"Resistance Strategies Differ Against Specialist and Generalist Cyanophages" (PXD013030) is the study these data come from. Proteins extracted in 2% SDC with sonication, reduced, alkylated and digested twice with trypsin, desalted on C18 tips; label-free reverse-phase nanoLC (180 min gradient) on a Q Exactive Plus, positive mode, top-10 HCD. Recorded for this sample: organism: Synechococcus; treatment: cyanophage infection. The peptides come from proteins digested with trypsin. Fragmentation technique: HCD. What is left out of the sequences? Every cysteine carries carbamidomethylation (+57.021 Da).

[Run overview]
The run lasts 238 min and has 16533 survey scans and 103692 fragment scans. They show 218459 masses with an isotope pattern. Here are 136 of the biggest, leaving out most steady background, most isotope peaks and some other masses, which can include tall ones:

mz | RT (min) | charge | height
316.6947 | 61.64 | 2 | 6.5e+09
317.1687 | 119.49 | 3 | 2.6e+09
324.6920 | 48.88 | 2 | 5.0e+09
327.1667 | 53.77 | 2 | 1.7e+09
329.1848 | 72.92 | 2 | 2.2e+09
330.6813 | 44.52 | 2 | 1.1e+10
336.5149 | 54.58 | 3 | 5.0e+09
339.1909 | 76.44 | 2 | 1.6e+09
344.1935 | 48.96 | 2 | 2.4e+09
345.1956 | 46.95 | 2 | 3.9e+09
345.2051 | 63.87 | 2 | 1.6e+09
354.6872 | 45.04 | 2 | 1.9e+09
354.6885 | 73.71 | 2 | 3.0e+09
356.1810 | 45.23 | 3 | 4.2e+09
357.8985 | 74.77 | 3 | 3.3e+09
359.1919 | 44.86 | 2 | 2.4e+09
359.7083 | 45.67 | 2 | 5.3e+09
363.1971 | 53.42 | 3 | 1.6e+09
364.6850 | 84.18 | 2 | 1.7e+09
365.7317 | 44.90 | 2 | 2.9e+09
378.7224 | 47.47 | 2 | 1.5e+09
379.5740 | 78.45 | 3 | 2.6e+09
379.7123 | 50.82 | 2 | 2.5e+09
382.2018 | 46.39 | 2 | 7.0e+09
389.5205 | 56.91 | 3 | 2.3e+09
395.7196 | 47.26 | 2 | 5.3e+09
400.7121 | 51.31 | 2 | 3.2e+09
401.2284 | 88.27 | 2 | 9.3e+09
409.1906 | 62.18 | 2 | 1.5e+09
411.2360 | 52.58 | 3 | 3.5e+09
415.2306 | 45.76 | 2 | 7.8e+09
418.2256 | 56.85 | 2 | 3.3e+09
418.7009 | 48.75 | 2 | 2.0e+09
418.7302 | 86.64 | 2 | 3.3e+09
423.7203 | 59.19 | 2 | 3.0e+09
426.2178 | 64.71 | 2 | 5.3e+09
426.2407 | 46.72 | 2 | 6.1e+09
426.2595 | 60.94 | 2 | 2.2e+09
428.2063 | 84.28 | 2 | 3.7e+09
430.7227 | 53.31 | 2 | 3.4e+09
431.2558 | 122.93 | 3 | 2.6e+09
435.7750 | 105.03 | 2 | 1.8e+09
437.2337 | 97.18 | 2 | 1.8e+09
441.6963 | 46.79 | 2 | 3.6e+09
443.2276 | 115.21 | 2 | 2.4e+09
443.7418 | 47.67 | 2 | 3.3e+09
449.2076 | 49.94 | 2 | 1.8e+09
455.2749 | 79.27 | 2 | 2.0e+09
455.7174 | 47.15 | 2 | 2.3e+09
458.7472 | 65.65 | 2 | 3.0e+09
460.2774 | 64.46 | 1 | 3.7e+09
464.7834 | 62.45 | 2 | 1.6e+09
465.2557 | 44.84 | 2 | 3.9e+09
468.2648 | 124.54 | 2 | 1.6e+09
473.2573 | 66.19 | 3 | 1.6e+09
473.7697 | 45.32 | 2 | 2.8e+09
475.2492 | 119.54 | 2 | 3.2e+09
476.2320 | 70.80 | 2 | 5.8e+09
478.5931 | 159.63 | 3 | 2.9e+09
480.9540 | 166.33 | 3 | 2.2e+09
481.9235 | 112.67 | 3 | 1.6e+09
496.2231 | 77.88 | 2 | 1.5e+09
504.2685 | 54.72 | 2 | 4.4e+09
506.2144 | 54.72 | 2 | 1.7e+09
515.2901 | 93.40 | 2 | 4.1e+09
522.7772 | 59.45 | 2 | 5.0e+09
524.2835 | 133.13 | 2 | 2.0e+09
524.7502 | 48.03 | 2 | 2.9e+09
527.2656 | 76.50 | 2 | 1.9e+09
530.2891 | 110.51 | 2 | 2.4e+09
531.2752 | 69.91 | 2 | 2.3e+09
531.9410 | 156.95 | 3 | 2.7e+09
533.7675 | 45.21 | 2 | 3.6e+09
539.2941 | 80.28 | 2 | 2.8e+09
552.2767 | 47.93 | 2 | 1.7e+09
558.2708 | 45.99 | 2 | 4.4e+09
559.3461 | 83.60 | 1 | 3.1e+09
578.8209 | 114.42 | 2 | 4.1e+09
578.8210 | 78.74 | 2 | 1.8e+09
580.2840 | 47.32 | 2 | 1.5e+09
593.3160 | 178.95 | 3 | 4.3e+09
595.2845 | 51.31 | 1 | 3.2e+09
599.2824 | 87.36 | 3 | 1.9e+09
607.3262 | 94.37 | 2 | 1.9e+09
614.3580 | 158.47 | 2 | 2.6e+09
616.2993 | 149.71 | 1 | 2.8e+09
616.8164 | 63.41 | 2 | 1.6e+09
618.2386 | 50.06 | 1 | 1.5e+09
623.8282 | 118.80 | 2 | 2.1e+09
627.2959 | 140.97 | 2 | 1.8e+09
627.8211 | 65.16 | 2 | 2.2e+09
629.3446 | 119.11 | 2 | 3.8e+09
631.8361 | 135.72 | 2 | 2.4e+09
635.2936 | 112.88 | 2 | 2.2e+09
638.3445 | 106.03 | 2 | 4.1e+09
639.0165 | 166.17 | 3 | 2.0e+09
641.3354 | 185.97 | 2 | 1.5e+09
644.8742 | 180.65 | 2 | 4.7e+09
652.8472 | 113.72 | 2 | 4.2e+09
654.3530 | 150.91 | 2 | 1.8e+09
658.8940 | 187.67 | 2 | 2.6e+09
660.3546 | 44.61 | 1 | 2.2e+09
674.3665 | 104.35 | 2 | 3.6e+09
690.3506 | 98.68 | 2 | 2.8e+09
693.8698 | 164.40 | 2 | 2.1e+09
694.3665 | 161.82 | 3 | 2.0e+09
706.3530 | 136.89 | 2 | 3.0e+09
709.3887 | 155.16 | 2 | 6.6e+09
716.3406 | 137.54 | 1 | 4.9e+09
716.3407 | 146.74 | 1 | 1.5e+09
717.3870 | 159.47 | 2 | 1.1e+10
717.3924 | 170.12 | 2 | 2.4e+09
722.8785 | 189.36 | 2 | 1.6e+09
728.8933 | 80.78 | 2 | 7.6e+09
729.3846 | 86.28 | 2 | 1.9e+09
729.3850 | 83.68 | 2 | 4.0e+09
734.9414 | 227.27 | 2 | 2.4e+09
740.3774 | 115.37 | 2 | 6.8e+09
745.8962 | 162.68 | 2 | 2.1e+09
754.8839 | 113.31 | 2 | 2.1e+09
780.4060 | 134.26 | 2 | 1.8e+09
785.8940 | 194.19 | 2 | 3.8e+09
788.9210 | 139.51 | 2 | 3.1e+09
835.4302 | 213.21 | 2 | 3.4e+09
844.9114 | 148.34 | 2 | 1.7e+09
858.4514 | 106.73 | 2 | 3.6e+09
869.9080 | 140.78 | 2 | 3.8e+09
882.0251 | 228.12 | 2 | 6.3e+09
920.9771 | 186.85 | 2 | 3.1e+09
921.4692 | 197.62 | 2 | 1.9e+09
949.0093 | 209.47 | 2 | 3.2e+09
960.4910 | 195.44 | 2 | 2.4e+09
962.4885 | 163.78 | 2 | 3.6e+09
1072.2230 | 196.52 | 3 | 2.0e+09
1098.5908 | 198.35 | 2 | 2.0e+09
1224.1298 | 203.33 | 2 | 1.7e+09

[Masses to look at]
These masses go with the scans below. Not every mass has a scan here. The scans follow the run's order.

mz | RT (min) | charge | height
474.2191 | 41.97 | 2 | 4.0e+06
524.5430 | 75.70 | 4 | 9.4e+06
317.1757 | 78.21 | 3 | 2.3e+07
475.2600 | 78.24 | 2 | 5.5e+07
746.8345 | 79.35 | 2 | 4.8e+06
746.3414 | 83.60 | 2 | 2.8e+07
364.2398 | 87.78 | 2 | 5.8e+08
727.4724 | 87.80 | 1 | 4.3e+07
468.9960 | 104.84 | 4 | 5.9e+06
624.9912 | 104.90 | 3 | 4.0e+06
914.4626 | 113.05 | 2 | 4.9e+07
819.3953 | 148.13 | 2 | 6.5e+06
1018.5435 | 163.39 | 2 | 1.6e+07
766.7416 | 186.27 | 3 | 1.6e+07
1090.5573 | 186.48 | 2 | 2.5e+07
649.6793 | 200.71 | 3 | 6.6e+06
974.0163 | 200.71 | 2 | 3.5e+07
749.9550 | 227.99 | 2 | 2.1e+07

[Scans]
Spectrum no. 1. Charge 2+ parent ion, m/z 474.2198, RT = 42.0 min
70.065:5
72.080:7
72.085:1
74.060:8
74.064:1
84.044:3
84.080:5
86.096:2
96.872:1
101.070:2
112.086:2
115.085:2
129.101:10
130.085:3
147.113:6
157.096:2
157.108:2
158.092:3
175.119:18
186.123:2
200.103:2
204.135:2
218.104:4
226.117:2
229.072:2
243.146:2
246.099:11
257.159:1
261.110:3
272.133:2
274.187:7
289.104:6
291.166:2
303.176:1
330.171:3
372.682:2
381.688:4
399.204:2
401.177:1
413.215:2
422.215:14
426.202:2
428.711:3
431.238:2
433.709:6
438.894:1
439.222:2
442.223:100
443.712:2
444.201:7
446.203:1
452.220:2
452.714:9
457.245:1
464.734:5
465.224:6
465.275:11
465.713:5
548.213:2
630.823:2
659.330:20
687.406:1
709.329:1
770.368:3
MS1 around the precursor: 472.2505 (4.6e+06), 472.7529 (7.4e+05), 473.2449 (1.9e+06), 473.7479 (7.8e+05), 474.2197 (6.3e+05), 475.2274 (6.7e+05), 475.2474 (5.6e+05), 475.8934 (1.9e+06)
Call: RDEM(ox)PQR, probability 0.90
Matched peaks:
70.065:5 = P immonium
72.080:7 = ?
72.085:1 = ?
74.060:8 = ?
74.064:1 = ?
84.044:3 = E-H2O immonium
84.080:5 = ?
86.096:2 = ?
96.872:1 = ?
101.070:2 = Q immonium
112.086:2 = R-NH3 immonium
115.085:2 = ?
129.101:10 = ?
130.085:3 = ?
147.113:6 = ?
157.096:2 = ?
157.108:2 = y_1-H2O
158.092:3 = y_1-NH3
175.119:18 = y_1
186.123:2 = ?
200.103:2 = ?
204.135:2 = ?
218.104:4 = ?
226.117:2 = ?
229.072:2 = ?
243.146:2 = ?
246.099:11 = ?
257.159:1 = ?
261.110:3 = ?
272.133:2 = b_2
274.187:7 = ?
289.104:6 = ?
291.166:2 = ?
303.176:1 = y_2
330.171:3 = ?
372.682:2 = ?
381.688:4 = ?
399.204:2 = ?
401.177:1 = b_3
413.215:2 = ?
422.215:14 = ?
426.202:2 = ?
428.711:3 = ?
431.238:2 = ?
433.709:6 = ?
438.894:1 = ?
439.222:2 = ?
442.223:100 = prec-CH4SO++
443.712:2 = ?
444.201:7 = ?
446.203:1 = ?
452.220:2 = ?
452.714:9 = ?
457.245:1 = ?
464.734:5 = ?
465.224:6 = ?
465.275:11 = ?
465.713:5 = prec-NH3++
548.213:2 = b_4
630.823:2 = ?
659.330:20 = ?
687.406:1 = ?
709.329:1 = b_6-CH4SO
770.368:3 = ?

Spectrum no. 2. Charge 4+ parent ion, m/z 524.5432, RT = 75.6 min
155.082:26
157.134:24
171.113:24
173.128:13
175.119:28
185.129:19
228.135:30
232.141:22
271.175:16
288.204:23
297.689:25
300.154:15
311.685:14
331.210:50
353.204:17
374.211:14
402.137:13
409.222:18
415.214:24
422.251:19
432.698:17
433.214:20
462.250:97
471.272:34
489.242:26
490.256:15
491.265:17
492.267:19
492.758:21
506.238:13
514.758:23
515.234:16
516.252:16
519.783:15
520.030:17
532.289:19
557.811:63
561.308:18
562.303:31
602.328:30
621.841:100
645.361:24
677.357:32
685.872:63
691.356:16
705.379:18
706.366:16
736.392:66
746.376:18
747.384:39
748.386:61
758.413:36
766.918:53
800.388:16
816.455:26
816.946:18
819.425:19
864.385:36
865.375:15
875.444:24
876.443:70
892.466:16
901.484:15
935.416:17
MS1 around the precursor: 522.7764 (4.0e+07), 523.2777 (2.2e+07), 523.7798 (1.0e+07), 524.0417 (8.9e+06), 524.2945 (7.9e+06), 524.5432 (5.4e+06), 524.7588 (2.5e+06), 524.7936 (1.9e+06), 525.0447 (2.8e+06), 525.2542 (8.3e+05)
Call: KVGHSLTQQGRPVSGVMVGR via the M+2 peak, probability 0.99
Matched peaks:
155.082:26 = ?
157.134:24 = ?
171.113:24 = ?
173.128:13 = ?
175.119:28 = y_1
185.129:19 = ?
228.135:30 = ?
232.141:22 = y_2
271.175:16 = ?
288.204:23 = ?
297.689:25 = ?
300.154:15 = ?
311.685:14 = b_6++
331.210:50 = y_3
353.204:17 = y_10+++
374.211:14 = ?
402.137:13 = ?
409.222:18 = ?
415.214:24 = ?
422.251:19 = b_4
432.698:17 = ?
433.214:20 = ?
462.250:97 = y_4
471.272:34 = ?
489.242:26 = ?
490.256:15 = ?
491.265:17 = y_14+++
492.267:19 = ?
492.758:21 = ?
506.238:13 = ?
514.758:23 = ?
515.234:16 = ?
516.252:16 = ?
519.783:15 = prec-NH3++++
520.030:17 = prec-NH3++++ M+1
532.289:19 = ?
557.811:63 = y_11++
561.308:18 = ?
562.303:31 = ?
602.328:30 = ?
621.841:100 = y_12++
645.361:24 = b_12++
677.357:32 = y_13-NH3++
685.872:63 = y_13++
691.356:16 = ?
705.379:18 = y_7
706.366:16 = ?
736.392:66 = y_14++
746.376:18 = ?
747.384:39 = ?
748.386:61 = ?
758.413:36 = b_15-NH3++
766.918:53 = b_15++
800.388:16 = ?
816.455:26 = b_16++
816.946:18 = ?
819.425:19 = ?
864.385:36 = ?
865.375:15 = ?
875.444:24 = ?
876.443:70 = ?
892.466:16 = ?
901.484:15 = y_9
935.416:17 = ?

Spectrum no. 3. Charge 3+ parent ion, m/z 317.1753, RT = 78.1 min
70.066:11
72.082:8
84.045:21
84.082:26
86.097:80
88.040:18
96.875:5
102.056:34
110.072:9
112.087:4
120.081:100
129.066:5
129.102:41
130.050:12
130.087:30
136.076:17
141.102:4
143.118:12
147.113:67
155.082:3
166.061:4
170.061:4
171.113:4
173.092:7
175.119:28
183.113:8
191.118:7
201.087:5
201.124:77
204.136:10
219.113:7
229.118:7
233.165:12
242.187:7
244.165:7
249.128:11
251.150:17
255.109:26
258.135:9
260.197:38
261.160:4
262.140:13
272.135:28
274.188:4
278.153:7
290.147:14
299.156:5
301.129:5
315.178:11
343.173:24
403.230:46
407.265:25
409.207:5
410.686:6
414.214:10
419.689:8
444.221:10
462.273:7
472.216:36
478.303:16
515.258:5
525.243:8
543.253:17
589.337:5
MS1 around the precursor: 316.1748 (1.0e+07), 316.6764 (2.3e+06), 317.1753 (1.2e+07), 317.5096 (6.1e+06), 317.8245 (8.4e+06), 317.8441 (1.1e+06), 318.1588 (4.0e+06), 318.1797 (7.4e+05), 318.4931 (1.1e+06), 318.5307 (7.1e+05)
Call: DRAEAFLK, probability 0.99
Matched peaks:
70.066:11 = ?
72.082:8 = ?
84.045:21 = E-H2O immonium
84.082:26 = K-NH3 immonium
86.097:80 = L/I immonium
88.040:18 = a_1
96.875:5 = ?
102.056:34 = E immonium
110.072:9 = ?
112.087:4 = R-NH3 immonium
120.081:100 = F immonium
129.066:5 = ?
129.102:41 = y_1-H2O
130.050:12 = ?
130.087:30 = y_1-NH3
136.076:17 = ?
141.102:4 = ?
143.118:12 = ?
147.113:67 = y_1
155.082:3 = ?
166.061:4 = ?
170.061:4 = ?
171.113:4 = ?
173.092:7 = AE-CO internal
175.119:28 = ?
183.113:8 = ?
191.118:7 = AF-CO internal
201.087:5 = AE internal
201.124:77 = ?
204.136:10 = y_3++
219.113:7 = AF internal
229.118:7 = ?
233.165:12 = FL-CO internal
242.187:7 = y_2-H2O
244.165:7 = ?
249.128:11 = ?
251.150:17 = ?
255.109:26 = b_2-NH3
258.135:9 = ?
260.197:38 = y_2
261.160:4 = FL internal
262.140:13 = ?
272.135:28 = b_2
274.188:4 = ?
278.153:7 = ?
290.147:14 = ?
299.156:5 = ?
301.129:5 = ?
315.178:11 = a_3
343.173:24 = b_3
403.230:46 = ?
407.265:25 = y_3
409.207:5 = ?
410.686:6 = ?
414.214:10 = ?
419.689:8 = ?
444.221:10 = a_4
462.273:7 = ?
472.216:36 = b_4
478.303:16 = y_4
515.258:5 = a_5
525.243:8 = b_5-H2O
543.253:17 = b_5
589.337:5 = y_5-H2O

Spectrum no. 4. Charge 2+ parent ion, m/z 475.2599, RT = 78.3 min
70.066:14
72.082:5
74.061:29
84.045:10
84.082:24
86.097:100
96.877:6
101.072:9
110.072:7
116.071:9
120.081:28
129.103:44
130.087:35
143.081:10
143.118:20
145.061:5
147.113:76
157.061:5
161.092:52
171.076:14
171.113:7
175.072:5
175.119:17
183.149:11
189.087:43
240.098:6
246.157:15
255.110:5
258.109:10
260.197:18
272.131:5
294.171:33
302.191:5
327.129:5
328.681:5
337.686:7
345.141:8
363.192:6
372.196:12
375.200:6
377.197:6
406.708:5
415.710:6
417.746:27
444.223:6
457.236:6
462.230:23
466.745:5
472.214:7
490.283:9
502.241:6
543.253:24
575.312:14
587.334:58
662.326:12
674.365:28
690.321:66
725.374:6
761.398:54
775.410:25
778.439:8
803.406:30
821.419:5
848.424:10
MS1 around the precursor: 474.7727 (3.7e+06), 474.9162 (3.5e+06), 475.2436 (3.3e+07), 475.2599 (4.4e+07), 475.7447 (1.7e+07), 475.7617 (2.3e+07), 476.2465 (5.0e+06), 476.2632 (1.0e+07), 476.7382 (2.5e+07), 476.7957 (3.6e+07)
Same neutral mass as scan 3, at another charge and at about the same time. The peaks in common include scan 3's b_4, b_5, y_1 and y_2.
Call: DRAEAFLK, probability 0.99
Matched peaks:
70.066:14 = ?
72.082:5 = ?
74.061:29 = ?
84.045:10 = E-H2O immonium
84.082:24 = K-NH3 immonium
86.097:100 = L/I immonium
96.877:6 = ?
101.072:9 = ?
110.072:7 = ?
116.071:9 = ?
120.081:28 = F immonium
129.103:44 = y_1-H2O
130.087:35 = y_1-NH3
143.081:10 = ?
143.118:20 = ?
145.061:5 = ?
147.113:76 = y_1
157.061:5 = ?
161.092:52 = ?
171.076:14 = ?
171.113:7 = ?
175.072:5 = ?
175.119:17 = ?
183.149:11 = ?
189.087:43 = ?
240.098:6 = ?
246.157:15 = ?
255.110:5 = b_2-NH3
258.109:10 = ?
260.197:18 = y_2
272.131:5 = ?
294.171:33 = ?
302.191:5 = ?
327.129:5 = ?
328.681:5 = ?
337.686:7 = ?
345.141:8 = ?
363.192:6 = ?
372.196:12 = ?
375.200:6 = ?
377.197:6 = ?
406.708:5 = ?
415.710:6 = ?
417.746:27 = y_7++
444.223:6 = a_4
457.236:6 = ?
462.230:23 = ?
466.745:5 = prec-NH3++
472.214:7 = b_4
490.283:9 = ?
502.241:6 = ?
543.253:24 = b_5
575.312:14 = ?
587.334:58 = ?
662.326:12 = a_6
674.365:28 = ?
690.321:66 = b_6
725.374:6 = ?
761.398:54 = ?
775.410:25 = a_7
778.439:8 = ?
803.406:30 = b_7
821.419:5 = ?
848.424:10 = ?
Likely also present: TSSSPLAMR, charge 2, m/z 475.24; its peaks: y_1 175.119, b_2 189.087, y_3 377.197, y_4 490.283, y_5 587.334, y_6 674.365, y_7 761.398

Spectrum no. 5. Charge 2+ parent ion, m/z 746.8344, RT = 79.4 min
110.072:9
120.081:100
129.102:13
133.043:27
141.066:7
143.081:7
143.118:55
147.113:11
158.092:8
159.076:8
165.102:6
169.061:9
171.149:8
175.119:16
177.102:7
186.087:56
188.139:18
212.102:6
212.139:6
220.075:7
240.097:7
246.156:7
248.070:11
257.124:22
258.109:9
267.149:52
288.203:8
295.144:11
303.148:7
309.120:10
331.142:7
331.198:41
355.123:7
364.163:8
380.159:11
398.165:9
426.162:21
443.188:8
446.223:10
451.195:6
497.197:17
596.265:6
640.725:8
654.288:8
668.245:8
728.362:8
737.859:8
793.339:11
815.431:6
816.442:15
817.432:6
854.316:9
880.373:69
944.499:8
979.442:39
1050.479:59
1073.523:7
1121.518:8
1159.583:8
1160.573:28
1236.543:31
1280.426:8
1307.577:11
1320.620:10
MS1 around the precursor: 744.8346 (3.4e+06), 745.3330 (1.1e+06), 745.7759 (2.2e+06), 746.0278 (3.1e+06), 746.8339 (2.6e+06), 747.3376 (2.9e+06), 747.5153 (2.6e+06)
Call: ANAN(deam)AAVSSMEDPSK, probability 0.98
Matched peaks:
110.072:9 = ?
120.081:100 = ?
129.102:13 = y_1-H2O
133.043:27 = ?
141.066:7 = ?
143.081:7 = AA internal
143.118:55 = ?
147.113:11 = y_1
158.092:8 = a_2
159.076:8 = ?
165.102:6 = ?
169.061:9 = b_2-NH3
171.149:8 = ?
175.119:16 = ?
177.102:7 = ?
186.087:56 = b_2
188.139:18 = ?
212.102:6 = ?
212.139:6 = ?
220.075:7 = ?
240.097:7 = b_3-NH3
246.156:7 = ?
248.070:11 = ?
257.124:22 = b_3
258.109:9 = AN(deam)A internal
267.149:52 = ?
288.203:8 = ?
295.144:11 = ?
303.148:7 = ?
309.120:10 = ?
331.142:7 = ?
331.198:41 = y_3
355.123:7 = b_4-NH3
364.163:8 = ?
380.159:11 = ?
398.165:9 = ?
426.162:21 = b_5-NH3
443.188:8 = b_5
446.223:10 = y_4
451.195:6 = ?
497.197:17 = b_6-NH3
596.265:6 = b_7-NH3
640.725:8 = ?
654.288:8 = y_13++
668.245:8 = ?
728.362:8 = ?
737.859:8 = ?
793.339:11 = y_7
815.431:6 = ?
816.442:15 = ?
817.432:6 = ?
854.316:9 = ?
880.373:69 = y_8
944.499:8 = ?
979.442:39 = y_9
1050.479:59 = y_10
1073.523:7 = ?
1121.518:8 = y_11
1159.583:8 = ?
1160.573:28 = ?
1236.543:31 = y_12
1280.426:8 = ?
1307.577:11 = y_13
1320.620:10 = ?

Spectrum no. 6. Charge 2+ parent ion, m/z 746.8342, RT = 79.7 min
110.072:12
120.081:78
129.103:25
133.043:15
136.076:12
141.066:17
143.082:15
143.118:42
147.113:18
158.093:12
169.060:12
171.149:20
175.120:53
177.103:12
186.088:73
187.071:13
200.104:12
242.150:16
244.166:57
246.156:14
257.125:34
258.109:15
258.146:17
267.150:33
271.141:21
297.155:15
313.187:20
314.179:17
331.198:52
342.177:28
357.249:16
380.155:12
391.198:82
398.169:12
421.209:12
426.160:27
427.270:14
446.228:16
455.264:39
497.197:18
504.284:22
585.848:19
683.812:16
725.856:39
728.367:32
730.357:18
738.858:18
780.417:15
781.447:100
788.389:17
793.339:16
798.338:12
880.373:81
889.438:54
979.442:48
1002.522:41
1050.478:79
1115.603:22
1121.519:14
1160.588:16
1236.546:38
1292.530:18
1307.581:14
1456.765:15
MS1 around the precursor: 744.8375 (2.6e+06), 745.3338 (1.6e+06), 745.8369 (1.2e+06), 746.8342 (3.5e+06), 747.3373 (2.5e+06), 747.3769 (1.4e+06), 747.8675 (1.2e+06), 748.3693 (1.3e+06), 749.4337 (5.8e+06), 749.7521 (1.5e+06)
The same precursor as scan 5 and at about the same time. Shared peaks include scan 5's y_4, y_7, y_8, y_9, y_10, y_11, y_12 and y_13.
Call: ANAN(deam)AAVSSMEDPSK, probability 0.98
Matched peaks:
110.072:12 = ?
120.081:78 = ?
129.103:25 = y_1-H2O
133.043:15 = ?
136.076:12 = ?
141.066:17 = ?
143.082:15 = ?
143.118:42 = ?
147.113:18 = y_1
158.093:12 = a_2
169.060:12 = b_2-NH3
171.149:20 = ?
175.120:53 = ?
177.103:12 = ?
186.088:73 = b_2
187.071:13 = ?
200.104:12 = ?
242.150:16 = AAV internal
244.166:57 = ?
246.156:14 = ?
257.125:34 = b_3
258.109:15 = AN(deam)A internal
258.146:17 = AVS internal
267.150:33 = ?
271.141:21 = ?
297.155:15 = ?
313.187:20 = y_3-H2O
314.179:17 = ?
331.198:52 = y_3
342.177:28 = ?
357.249:16 = ?
380.155:12 = ?
391.198:82 = ?
398.169:12 = ?
421.209:12 = ?
426.160:27 = b_5-NH3
427.270:14 = ?
446.228:16 = y_4
455.264:39 = ?
497.197:18 = b_6-NH3
504.284:22 = ?
585.848:19 = ?
683.812:16 = ?
725.856:39 = ?
728.367:32 = ?
730.357:18 = ?
738.858:18 = ?
780.417:15 = ?
781.447:100 = ?
788.389:17 = ?
793.339:16 = y_7
798.338:12 = ?
880.373:81 = y_8
889.438:54 = ?
979.442:48 = y_9
1002.522:41 = ?
1050.478:79 = y_10
1115.603:22 = ?
1121.519:14 = y_11
1160.588:16 = ?
1236.546:38 = y_12
1292.530:18 = ?
1307.581:14 = y_13
1456.765:15 = ?

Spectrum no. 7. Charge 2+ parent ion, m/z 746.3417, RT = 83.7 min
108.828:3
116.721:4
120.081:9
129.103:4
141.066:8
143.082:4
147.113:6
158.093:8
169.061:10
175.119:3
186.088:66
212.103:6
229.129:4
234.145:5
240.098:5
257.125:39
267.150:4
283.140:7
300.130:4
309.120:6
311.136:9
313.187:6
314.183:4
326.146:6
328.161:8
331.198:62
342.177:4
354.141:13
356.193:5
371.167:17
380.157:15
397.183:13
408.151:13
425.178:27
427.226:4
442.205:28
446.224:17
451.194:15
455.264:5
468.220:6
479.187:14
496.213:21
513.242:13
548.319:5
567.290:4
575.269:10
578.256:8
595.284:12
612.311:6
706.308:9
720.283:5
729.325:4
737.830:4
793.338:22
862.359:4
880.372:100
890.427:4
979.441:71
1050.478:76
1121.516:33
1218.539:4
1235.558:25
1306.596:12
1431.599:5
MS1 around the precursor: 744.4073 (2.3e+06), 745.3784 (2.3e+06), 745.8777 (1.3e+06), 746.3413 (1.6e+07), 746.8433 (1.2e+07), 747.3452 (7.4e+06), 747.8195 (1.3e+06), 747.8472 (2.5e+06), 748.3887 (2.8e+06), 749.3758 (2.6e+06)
Relative to scan 6, the neutral mass is about 0.99 Da lighter. Recurring here: that scan's y_1, y_3, y_4, y_7, y_8, y_9, y_10 and y_11. Moved by the same mass: that scan's y_12 to 1235.558, y_13 to 1306.596.
Call: ANANAAVSSMEDPSK, probability 0.99
Matched peaks:
108.828:3 = ?
116.721:4 = ?
120.081:9 = ?
129.103:4 = y_1-H2O
141.066:8 = ?
143.082:4 = AA internal
147.113:6 = y_1
158.093:8 = a_2
169.061:10 = b_2-NH3
175.119:3 = ?
186.088:66 = b_2
212.103:6 = ?
229.129:4 = a_3
234.145:5 = y_2
240.098:5 = b_3-NH3
257.125:39 = b_3
267.150:4 = ?
283.140:7 = ?
300.130:4 = NAN internal
309.120:6 = ?
311.136:9 = ?
313.187:6 = y_3-H2O
314.183:4 = ?
326.146:6 = ?
328.161:8 = ANAA internal
331.198:62 = y_3
342.177:4 = ?
354.141:13 = b_4-NH3
356.193:5 = NAAV internal
371.167:17 = b_4
380.157:15 = ?
397.183:13 = ?
408.151:13 = ?
425.178:27 = b_5-NH3
427.226:4 = ?
442.205:28 = b_5
446.224:17 = y_4
451.194:15 = ?
455.264:5 = ?
468.220:6 = ?
479.187:14 = ?
496.213:21 = b_6-NH3
513.242:13 = b_6
548.319:5 = ?
567.290:4 = ?
575.269:10 = y_5
578.256:8 = ?
595.284:12 = b_7-NH3
612.311:6 = b_7
706.308:9 = y_6
720.283:5 = ?
729.325:4 = ?
737.830:4 = prec-NH3++
793.338:22 = y_7
862.359:4 = y_8-H2O
880.372:100 = y_8
890.427:4 = ?
979.441:71 = y_9
1050.478:76 = y_10
1121.516:33 = y_11
1218.539:4 = y_12-NH3
1235.558:25 = y_12
1306.596:12 = y_13
1431.599:5 = ?

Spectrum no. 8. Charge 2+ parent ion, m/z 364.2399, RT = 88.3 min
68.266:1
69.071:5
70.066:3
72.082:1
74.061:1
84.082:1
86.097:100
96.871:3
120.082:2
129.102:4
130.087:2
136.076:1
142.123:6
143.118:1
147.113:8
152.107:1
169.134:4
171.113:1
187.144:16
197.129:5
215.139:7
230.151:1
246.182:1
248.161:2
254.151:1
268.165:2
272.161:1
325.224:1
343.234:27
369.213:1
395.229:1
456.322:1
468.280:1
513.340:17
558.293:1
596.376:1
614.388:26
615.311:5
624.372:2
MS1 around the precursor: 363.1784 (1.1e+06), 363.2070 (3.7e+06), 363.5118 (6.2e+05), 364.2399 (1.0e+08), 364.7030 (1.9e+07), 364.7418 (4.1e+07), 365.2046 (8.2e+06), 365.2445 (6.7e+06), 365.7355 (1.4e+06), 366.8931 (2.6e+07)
Call: ITGLPVK, probability 0.99
Matched peaks:
68.266:1 = ?
69.071:5 = ?
70.066:3 = P immonium
72.082:1 = V immonium
74.061:1 = T immonium
84.082:1 = K-NH3 immonium
86.097:100 = L/I immonium
96.871:3 = ?
120.082:2 = ?
129.102:4 = y_1-H2O
130.087:2 = y_1-NH3
136.076:1 = ?
142.123:6 = ?
143.118:1 = GL-CO internal
147.113:8 = y_1
152.107:1 = ?
169.134:4 = ?
171.113:1 = GL internal
187.144:16 = a_2
197.129:5 = b_2-H2O
215.139:7 = b_2
230.151:1 = ?
246.182:1 = y_2
248.161:2 = ?
254.151:1 = b_3-H2O
268.165:2 = GLP internal
272.161:1 = b_3
325.224:1 = y_3-H2O
343.234:27 = y_3
369.213:1 = TGLP internal
395.229:1 = ?
456.322:1 = y_4
468.280:1 = ?
513.340:17 = y_5
558.293:1 = ?
596.376:1 = y_6-H2O
614.388:26 = y_6
615.311:5 = ?
624.372:2 = ?

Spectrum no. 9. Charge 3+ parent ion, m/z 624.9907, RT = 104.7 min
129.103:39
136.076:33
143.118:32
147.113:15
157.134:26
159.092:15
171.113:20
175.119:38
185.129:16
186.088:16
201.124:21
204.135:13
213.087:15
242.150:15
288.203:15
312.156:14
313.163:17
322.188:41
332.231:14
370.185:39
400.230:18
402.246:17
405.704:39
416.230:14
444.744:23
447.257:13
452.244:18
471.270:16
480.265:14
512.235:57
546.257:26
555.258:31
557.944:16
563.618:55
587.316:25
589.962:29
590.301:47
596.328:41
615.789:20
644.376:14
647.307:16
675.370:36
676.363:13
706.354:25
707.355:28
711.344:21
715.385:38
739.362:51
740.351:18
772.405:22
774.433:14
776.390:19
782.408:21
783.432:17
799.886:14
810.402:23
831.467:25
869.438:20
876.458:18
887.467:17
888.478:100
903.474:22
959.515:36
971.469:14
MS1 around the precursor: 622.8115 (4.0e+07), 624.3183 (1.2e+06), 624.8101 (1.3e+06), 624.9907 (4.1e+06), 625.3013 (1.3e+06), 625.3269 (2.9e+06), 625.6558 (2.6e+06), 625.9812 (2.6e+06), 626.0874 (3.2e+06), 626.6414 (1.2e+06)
Call: AIHLQQGQQSWGHGLGR, probability 0.99
Matched peaks:
129.103:39 = ?
136.076:33 = ?
143.118:32 = ?
147.113:15 = ?
157.134:26 = a_2
159.092:15 = W immonium
171.113:20 = ?
175.119:38 = y_1
185.129:16 = b_2
186.088:16 = ?
201.124:21 = ?
204.135:13 = ?
213.087:15 = ?
242.150:15 = ?
288.203:15 = ?
312.156:14 = ?
313.163:17 = ?
322.188:41 = b_3
332.231:14 = ?
370.185:39 = ?
400.230:18 = ?
402.246:17 = y_4
405.704:39 = ?
416.230:14 = ?
444.744:23 = ?
447.257:13 = ?
452.244:18 = ?
471.270:16 = ?
480.265:14 = ?
512.235:57 = ?
546.257:26 = ?
555.258:31 = ?
557.944:16 = ?
563.618:55 = y_15+++
587.316:25 = ?
589.962:29 = ?
590.301:47 = ?
596.328:41 = y_6
615.789:20 = ?
644.376:14 = ?
647.307:16 = y_12-NH3++
675.370:36 = ?
676.363:13 = ?
706.354:25 = ?
707.355:28 = ?
711.344:21 = y_13-NH3++
715.385:38 = ?
739.362:51 = ?
740.351:18 = ?
772.405:22 = ?
774.433:14 = ?
776.390:19 = y_14++
782.408:21 = y_7
783.432:17 = ?
799.886:14 = ?
810.402:23 = ?
831.467:25 = ?
869.438:20 = y_8
876.458:18 = ?
887.467:17 = ?
888.478:100 = ?
903.474:22 = ?
959.515:36 = ?
971.469:14 = ?

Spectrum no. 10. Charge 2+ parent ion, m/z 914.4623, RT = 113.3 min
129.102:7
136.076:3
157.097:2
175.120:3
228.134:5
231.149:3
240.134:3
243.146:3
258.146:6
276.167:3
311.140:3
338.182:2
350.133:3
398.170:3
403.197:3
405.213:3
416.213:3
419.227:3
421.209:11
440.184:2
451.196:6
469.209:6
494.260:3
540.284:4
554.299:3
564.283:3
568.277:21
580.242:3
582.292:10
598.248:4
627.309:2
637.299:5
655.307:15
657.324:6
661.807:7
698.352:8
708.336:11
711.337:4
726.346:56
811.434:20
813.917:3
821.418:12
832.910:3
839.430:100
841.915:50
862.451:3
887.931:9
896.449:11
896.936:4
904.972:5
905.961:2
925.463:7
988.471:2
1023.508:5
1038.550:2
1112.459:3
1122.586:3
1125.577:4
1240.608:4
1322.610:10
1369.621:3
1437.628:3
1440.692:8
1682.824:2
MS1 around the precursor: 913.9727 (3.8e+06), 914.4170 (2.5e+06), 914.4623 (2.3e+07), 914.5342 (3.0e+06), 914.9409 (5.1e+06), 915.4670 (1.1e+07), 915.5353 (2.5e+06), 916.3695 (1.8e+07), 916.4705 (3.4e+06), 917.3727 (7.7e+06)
Call: no confident match

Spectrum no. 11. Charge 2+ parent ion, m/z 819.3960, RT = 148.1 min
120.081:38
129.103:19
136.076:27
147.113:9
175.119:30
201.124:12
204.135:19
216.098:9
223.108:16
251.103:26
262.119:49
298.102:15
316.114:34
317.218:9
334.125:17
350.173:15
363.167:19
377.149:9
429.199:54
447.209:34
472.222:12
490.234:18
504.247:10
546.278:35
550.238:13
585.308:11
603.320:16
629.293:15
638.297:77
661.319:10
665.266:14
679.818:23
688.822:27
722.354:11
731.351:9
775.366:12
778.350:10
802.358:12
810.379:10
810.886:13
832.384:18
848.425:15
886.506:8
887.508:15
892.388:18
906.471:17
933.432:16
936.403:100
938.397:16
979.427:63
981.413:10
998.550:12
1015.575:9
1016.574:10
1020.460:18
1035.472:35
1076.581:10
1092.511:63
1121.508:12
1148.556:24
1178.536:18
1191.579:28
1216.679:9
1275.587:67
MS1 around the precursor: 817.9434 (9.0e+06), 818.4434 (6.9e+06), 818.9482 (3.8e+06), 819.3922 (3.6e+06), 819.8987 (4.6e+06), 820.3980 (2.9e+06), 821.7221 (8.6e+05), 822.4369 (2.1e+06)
Call: TSGMLIVPCSMGTAGR, probability 0.90
Matched peaks:
120.081:38 = ?
129.103:19 = ?
136.076:27 = ?
147.113:9 = ?
175.119:30 = y_1
201.124:12 = ?
204.135:19 = ?
216.098:9 = ?
223.108:16 = ?
251.103:26 = ?
262.119:49 = ?
298.102:15 = ?
316.114:34 = ?
317.218:9 = ?
334.125:17 = ?
350.173:15 = ?
363.167:19 = ?
377.149:9 = b_4
429.199:54 = ?
447.209:34 = ?
472.222:12 = b_5-H2O
490.234:18 = b_5
504.247:10 = ?
546.278:35 = ?
550.238:13 = ?
585.308:11 = b_6-H2O
603.320:16 = b_6
629.293:15 = ?
638.297:77 = ?
661.319:10 = ?
665.266:14 = ?
679.818:23 = ?
688.822:27 = ?
722.354:11 = ?
731.351:9 = ?
775.366:12 = ?
778.350:10 = ?
802.358:12 = ?
810.379:10 = ?
810.886:13 = prec-NH3++
832.384:18 = ?
848.425:15 = ?
886.506:8 = ?
887.508:15 = ?
892.388:18 = ?
906.471:17 = ?
933.432:16 = ?
936.403:100 = y_9
938.397:16 = ?
979.427:63 = ?
981.413:10 = ?
998.550:12 = ?
1015.575:9 = ?
1016.574:10 = ?
1020.460:18 = ?
1035.472:35 = y_10
1076.581:10 = ?
1092.511:63 = ?
1121.508:12 = ?
1148.556:24 = y_11
1178.536:18 = ?
1191.579:28 = ?
1216.679:9 = ?
1275.587:67 = ?
Likely also present: FNTPGTSTGNWNWR, charge 2, m/z 819.38; its peaks: b_2 262.119, b_3 363.167, y_4 661.319, y_5 775.366, y_6 832.384, y_7 933.432, y_8 1020.460, y_9 1121.508, y_10 1178.536, y_11 1275.587

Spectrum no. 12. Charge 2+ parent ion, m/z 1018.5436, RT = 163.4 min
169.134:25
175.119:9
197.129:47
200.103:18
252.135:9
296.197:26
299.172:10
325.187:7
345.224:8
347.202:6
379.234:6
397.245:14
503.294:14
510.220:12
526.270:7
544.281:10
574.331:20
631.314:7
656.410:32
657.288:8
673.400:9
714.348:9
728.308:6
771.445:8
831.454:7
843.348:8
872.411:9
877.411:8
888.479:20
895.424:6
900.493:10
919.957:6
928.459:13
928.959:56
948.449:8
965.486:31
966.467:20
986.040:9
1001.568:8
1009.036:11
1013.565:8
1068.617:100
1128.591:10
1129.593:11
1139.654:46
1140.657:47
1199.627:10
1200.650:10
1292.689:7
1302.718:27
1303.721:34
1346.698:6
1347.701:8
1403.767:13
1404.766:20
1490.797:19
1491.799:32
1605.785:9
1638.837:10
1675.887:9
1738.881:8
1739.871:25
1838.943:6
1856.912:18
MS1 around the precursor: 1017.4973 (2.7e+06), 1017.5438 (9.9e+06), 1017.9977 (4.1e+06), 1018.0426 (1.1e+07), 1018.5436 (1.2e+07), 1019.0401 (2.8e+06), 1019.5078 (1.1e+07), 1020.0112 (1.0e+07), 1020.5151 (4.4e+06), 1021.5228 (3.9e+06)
Call: no reliable match

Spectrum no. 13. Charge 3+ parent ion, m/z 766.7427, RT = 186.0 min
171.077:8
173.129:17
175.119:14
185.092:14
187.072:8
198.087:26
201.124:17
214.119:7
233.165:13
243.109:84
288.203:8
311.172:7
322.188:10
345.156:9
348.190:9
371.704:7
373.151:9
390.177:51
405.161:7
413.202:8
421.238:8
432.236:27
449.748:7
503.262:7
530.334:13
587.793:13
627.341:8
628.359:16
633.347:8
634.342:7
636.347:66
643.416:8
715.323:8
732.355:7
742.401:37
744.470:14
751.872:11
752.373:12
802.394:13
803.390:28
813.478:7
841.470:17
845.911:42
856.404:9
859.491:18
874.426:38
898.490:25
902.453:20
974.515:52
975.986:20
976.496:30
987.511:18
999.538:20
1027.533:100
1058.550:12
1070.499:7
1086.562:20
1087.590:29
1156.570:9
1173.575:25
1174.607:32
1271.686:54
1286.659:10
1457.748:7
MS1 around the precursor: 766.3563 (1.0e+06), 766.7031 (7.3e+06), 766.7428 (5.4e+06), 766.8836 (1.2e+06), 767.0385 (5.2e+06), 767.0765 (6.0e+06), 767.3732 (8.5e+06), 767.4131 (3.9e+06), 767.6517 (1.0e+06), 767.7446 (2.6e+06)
Call: RFQPVNVGEPSIDDTIEILR, probability 0.99
Matched peaks:
171.077:8 = ?
173.129:17 = SI-CO internal
175.119:14 = y_1
185.092:14 = PS internal
187.072:8 = GE internal
198.087:26 = ?
201.124:17 = SI internal
214.119:7 = VN internal
233.165:13 = ?
243.109:84 = ?
288.203:8 = y_2
311.172:7 = PVN internal
322.188:10 = ?
345.156:9 = ?
348.190:9 = ?
371.704:7 = b_6++
373.151:9 = ?
390.177:51 = ?
405.161:7 = ?
413.202:8 = PSID internal
421.238:8 = b_7++
432.236:27 = b_3
449.748:7 = b_8++
503.262:7 = ?
530.334:13 = y_4
587.793:13 = ?
627.341:8 = y_11-H2O++
628.359:16 = b_5
633.347:8 = ?
634.342:7 = ?
636.347:66 = y_11++
643.416:8 = y_5
715.323:8 = ?
732.355:7 = ?
742.401:37 = b_6
744.470:14 = ?
751.872:11 = ?
752.373:12 = ?
802.394:13 = ?
803.390:28 = ?
813.478:7 = a_7
841.470:17 = b_7
845.911:42 = ?
856.404:9 = ?
859.491:18 = y_7
874.426:38 = ?
898.490:25 = b_8
902.453:20 = ?
974.515:52 = y_8
975.986:20 = ?
976.496:30 = ?
987.511:18 = ?
999.538:20 = a_9
1027.533:100 = b_9
1058.550:12 = ?
1070.499:7 = ?
1086.562:20 = ?
1087.590:29 = ?
1156.570:9 = ?
1173.575:25 = ?
1174.607:32 = ?
1271.686:54 = y_11
1286.659:10 = ?
1457.748:7 = y_13

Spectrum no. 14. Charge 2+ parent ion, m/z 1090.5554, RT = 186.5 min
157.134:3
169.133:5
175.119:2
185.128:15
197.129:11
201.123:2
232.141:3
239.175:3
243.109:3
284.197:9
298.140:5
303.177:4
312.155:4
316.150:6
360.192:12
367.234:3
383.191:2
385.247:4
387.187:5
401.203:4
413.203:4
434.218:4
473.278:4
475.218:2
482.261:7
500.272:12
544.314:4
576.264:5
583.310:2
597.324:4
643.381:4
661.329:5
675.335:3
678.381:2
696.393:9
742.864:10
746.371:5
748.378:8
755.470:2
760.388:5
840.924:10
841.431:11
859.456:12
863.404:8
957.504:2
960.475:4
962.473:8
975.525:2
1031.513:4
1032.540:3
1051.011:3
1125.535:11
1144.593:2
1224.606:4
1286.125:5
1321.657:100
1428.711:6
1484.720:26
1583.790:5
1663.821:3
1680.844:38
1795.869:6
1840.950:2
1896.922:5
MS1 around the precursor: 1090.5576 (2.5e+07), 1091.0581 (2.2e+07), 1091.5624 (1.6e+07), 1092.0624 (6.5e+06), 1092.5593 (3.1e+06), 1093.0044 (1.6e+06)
Call: IAVTDPVYPVYVDTNVMAGR, probability 0.99
Matched peaks:
157.134:3 = a_2
169.133:5 = PV-CO internal
175.119:2 = y_1
185.128:15 = b_2
197.129:11 = PV internal
201.123:2 = VT internal
232.141:3 = y_2
239.175:3 = ?
243.109:3 = ?
284.197:9 = b_3
298.140:5 = VTD-H2O internal
303.177:4 = y_3
312.155:4 = DPV internal
316.150:6 = VTD internal
360.192:12 = PVY internal
367.234:3 = b_4-H2O
383.191:2 = ?
385.247:4 = b_4
387.187:5 = AVTD internal
401.203:4 = ?
413.203:4 = VTDP internal
434.218:4 = y_4
473.278:4 = ?
475.218:2 = DPVY internal
482.261:7 = b_5-H2O
500.272:12 = b_5
544.314:4 = ?
576.264:5 = ?
583.310:2 = ?
597.324:4 = b_6
643.381:4 = ?
661.329:5 = y_12++
675.335:3 = PVYVDT internal
678.381:2 = b_7-H2O
696.393:9 = b_7
742.864:10 = y_13++
746.371:5 = ?
748.378:8 = y_7
755.470:2 = ?
760.388:5 = ?
840.924:10 = y_15++
841.431:11 = y_15++ M+1
859.456:12 = b_8
863.404:8 = y_8
957.504:2 = ?
960.475:4 = ?
962.473:8 = y_9
975.525:2 = ?
1031.513:4 = ?
1032.540:3 = ?
1051.011:3 = ?
1125.535:11 = y_10
1144.593:2 = ?
1224.606:4 = y_11
1286.125:5 = ?
1321.657:100 = y_12
1428.711:6 = ?
1484.720:26 = y_13
1583.790:5 = y_14
1663.821:3 = y_15-NH3
1680.844:38 = y_15
1795.869:6 = y_16
1840.950:2 = ?
1896.922:5 = y_17

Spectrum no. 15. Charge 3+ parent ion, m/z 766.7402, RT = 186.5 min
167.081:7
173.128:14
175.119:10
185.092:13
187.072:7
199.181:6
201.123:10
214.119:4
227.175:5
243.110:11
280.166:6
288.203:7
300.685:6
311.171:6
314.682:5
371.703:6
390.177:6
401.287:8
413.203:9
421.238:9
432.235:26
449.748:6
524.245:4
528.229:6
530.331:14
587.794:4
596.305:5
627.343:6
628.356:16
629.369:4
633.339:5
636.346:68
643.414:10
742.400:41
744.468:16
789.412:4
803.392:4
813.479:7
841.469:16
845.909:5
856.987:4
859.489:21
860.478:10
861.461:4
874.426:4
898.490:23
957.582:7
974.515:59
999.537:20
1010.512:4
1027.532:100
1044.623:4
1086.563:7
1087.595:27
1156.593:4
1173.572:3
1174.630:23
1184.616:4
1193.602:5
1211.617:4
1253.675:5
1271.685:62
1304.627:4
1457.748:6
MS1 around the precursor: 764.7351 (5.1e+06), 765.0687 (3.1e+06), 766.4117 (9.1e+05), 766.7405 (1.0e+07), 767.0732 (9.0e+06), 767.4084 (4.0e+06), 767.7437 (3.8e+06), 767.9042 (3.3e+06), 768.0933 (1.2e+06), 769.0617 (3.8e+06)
The same precursor as scan 13. Shared peaks include scan 13's y_2, y_4, y_5, y_7, y_8, y_11, y_11++ and y_13.
Call: RFQPVNVGEPSIDDTIEILR, probability 0.99
Matched peaks:
167.081:7 = PS-H2O internal
173.128:14 = SI-CO internal
175.119:10 = y_1
185.092:13 = PS internal
187.072:7 = GE internal
199.181:6 = IL-CO internal
201.123:10 = SI internal
214.119:4 = VN internal
227.175:5 = IL internal
243.110:11 = ?
280.166:6 = ?
288.203:7 = y_2
300.685:6 = ?
311.171:6 = PVN internal
314.682:5 = b_5++
371.703:6 = b_6++
390.177:6 = ?
401.287:8 = y_3
413.203:9 = PSID internal
421.238:9 = b_7++
432.235:26 = b_3
449.748:6 = b_8++
524.245:4 = ?
528.229:6 = PSIDD internal
530.331:14 = y_4
587.794:4 = ?
596.305:5 = PVNVGE internal
627.343:6 = y_11-H2O++
628.356:16 = b_5
629.369:4 = ?
633.339:5 = ?
636.346:68 = y_11++
643.414:10 = y_5
742.400:41 = b_6
744.468:16 = y_6
789.412:4 = ?
803.392:4 = ?
813.479:7 = ?
841.469:16 = b_7
845.909:5 = ?
856.987:4 = ?
859.489:21 = y_7
860.478:10 = ?
861.461:4 = ?
874.426:4 = ?
898.490:23 = b_8
957.582:7 = ?
974.515:59 = y_8
999.537:20 = a_9
1010.512:4 = b_9-NH3
1027.532:100 = b_9
1044.623:4 = ?
1086.563:7 = ?
1087.595:27 = y_9
1156.593:4 = ?
1173.572:3 = ?
1174.630:23 = y_10
1184.616:4 = ?
1193.602:5 = b_11-H2O
1211.617:4 = b_11
1253.675:5 = y_11-H2O
1271.685:62 = y_11
1304.627:4 = ?
1457.748:6 = y_13

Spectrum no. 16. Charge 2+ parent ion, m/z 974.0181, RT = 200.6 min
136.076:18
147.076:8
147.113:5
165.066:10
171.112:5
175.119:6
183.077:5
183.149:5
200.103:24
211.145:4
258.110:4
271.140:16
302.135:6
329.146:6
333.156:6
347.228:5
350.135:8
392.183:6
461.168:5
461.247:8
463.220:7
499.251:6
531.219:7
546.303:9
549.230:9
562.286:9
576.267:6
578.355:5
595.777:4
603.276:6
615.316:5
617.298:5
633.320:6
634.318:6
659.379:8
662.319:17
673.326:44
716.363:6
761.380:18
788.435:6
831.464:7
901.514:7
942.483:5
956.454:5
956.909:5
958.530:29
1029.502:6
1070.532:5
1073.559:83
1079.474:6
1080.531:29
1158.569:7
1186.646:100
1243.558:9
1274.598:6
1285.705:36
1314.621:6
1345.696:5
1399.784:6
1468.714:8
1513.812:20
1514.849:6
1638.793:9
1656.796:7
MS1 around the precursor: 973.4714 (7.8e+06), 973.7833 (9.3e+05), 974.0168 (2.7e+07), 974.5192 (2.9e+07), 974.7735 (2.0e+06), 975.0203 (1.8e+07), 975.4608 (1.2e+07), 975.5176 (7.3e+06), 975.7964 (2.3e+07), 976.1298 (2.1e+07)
Call: AQAYDLVLN(deam)GLELGGGSLR, probability 0.99
Matched peaks:
136.076:18 = Y immonium
147.076:8 = ?
147.113:5 = ?
165.066:10 = ?
171.112:5 = GL internal
175.119:6 = y_1
183.077:5 = b_2-NH3
183.149:5 = ?
200.103:24 = b_2
211.145:4 = ?
258.110:4 = ?
271.140:16 = b_3
302.135:6 = ?
329.146:6 = ?
333.156:6 = ?
347.228:5 = ?
350.135:8 = AYD internal
392.183:6 = YDL internal
461.168:5 = ?
461.247:8 = ?
463.220:7 = AYDL internal
499.251:6 = ?
531.219:7 = b_5-H2O
546.303:9 = y_6
549.230:9 = b_5
562.286:9 = ?
576.267:6 = ?
578.355:5 = ?
595.777:4 = ?
603.276:6 = ?
615.316:5 = ?
617.298:5 = ?
633.320:6 = ?
634.318:6 = a_6
659.379:8 = y_7
662.319:17 = b_6
673.326:44 = ?
716.363:6 = ?
761.380:18 = b_7
788.435:6 = y_8
831.464:7 = ?
901.514:7 = y_9
942.483:5 = ?
956.454:5 = ?
956.909:5 = ?
958.530:29 = y_10
1029.502:6 = b_10-NH3
1070.532:5 = ?
1073.559:83 = y_11
1079.474:6 = ?
1080.531:29 = ?
1158.569:7 = ?
1186.646:100 = y_12
1243.558:9 = ?
1274.598:6 = ?
1285.705:36 = y_13
1314.621:6 = ?
1345.696:5 = ?
1399.784:6 = ?
1468.714:8 = ?
1513.812:20 = y_15
1514.849:6 = ?
1638.793:9 = ?
1656.796:7 = ?

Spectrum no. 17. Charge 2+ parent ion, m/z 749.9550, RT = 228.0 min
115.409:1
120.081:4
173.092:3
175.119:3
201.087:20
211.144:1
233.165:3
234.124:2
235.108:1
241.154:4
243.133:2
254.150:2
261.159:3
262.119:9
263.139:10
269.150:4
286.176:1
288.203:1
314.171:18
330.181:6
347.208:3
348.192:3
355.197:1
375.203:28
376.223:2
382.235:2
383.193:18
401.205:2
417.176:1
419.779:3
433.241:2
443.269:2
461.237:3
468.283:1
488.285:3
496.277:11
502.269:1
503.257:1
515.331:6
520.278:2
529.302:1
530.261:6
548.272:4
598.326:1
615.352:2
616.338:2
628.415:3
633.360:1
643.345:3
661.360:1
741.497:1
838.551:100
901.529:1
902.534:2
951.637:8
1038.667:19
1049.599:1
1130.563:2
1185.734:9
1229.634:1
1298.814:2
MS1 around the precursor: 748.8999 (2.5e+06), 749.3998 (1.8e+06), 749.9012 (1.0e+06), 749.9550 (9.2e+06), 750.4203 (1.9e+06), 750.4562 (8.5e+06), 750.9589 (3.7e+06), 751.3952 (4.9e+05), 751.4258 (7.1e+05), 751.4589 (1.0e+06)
Call: AELFSIPLLGAVIR, probability 0.99
Matched peaks:
115.409:1 = ?
120.081:4 = F immonium
173.092:3 = a_2
175.119:3 = y_1
201.087:20 = b_2
211.144:1 = IP internal
233.165:3 = LF-CO internal
234.124:2 = ?
235.108:1 = FS internal
241.154:4 = ?
243.133:2 = EL internal
254.150:2 = ?
261.159:3 = LF internal
262.119:9 = ?
263.139:10 = ?
269.150:4 = ?
286.176:1 = a_3
288.203:1 = y_2
314.171:18 = b_3
330.181:6 = LFS-H2O internal
347.208:3 = ?
348.192:3 = LFS internal
355.197:1 = ?
375.203:28 = ?
376.223:2 = ?
382.235:2 = ?
383.193:18 = ?
401.205:2 = ?
417.176:1 = ?
419.779:3 = y_8++
433.241:2 = ?
443.269:2 = ?
461.237:3 = b_4
468.283:1 = ?
488.285:3 = ?
496.277:11 = ?
502.269:1 = ?
503.257:1 = ?
515.331:6 = y_5
520.278:2 = a_5
529.302:1 = ?
530.261:6 = b_5-H2O
548.272:4 = b_5
598.326:1 = ?
615.352:2 = ?
616.338:2 = ?
628.415:3 = y_6
633.360:1 = a_6
643.345:3 = b_6-H2O
661.360:1 = b_6
741.497:1 = y_7
838.551:100 = y_8
901.529:1 = ?
902.534:2 = ?
951.637:8 = y_9
1038.667:19 = y_10
1049.599:1 = ?
1130.563:2 = ?
1185.734:9 = y_11
1229.634:1 = ?
1298.814:2 = y_12

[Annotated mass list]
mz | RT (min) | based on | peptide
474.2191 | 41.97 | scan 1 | RDEM(ox)PQR
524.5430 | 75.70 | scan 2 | KVGHSLTQQGRPVSGVMVGR via the M+2 peak
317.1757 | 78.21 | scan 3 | DRAEAFLK
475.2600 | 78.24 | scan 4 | DRAEAFLK
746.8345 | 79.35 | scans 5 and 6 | ANAN(deam)AAVSSMEDPSK
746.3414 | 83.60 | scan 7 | ANANAAVSSMEDPSK
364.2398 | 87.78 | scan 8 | ITGLPVK
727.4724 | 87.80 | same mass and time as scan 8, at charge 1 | ITGLPVK
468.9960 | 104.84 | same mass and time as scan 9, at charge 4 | AIHLQQGQQSWGHGLGR
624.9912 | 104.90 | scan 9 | AIHLQQGQQSWGHGLGR
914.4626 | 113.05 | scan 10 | not assigned
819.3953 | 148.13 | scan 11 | TSGMLIVPCSMGTAGR
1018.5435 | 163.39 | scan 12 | not assigned
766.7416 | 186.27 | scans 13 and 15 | RFQPVNVGEPSIDDTIEILR
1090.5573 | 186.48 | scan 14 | IAVTDPVYPVYVDTNVMAGR
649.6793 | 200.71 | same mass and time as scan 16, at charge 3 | AQAYDLVLN(deam)GLELGGGSLR
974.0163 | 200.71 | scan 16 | AQAYDLVLN(deam)GLELGGGSLR
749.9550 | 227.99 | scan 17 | AELFSIPLLGAVIR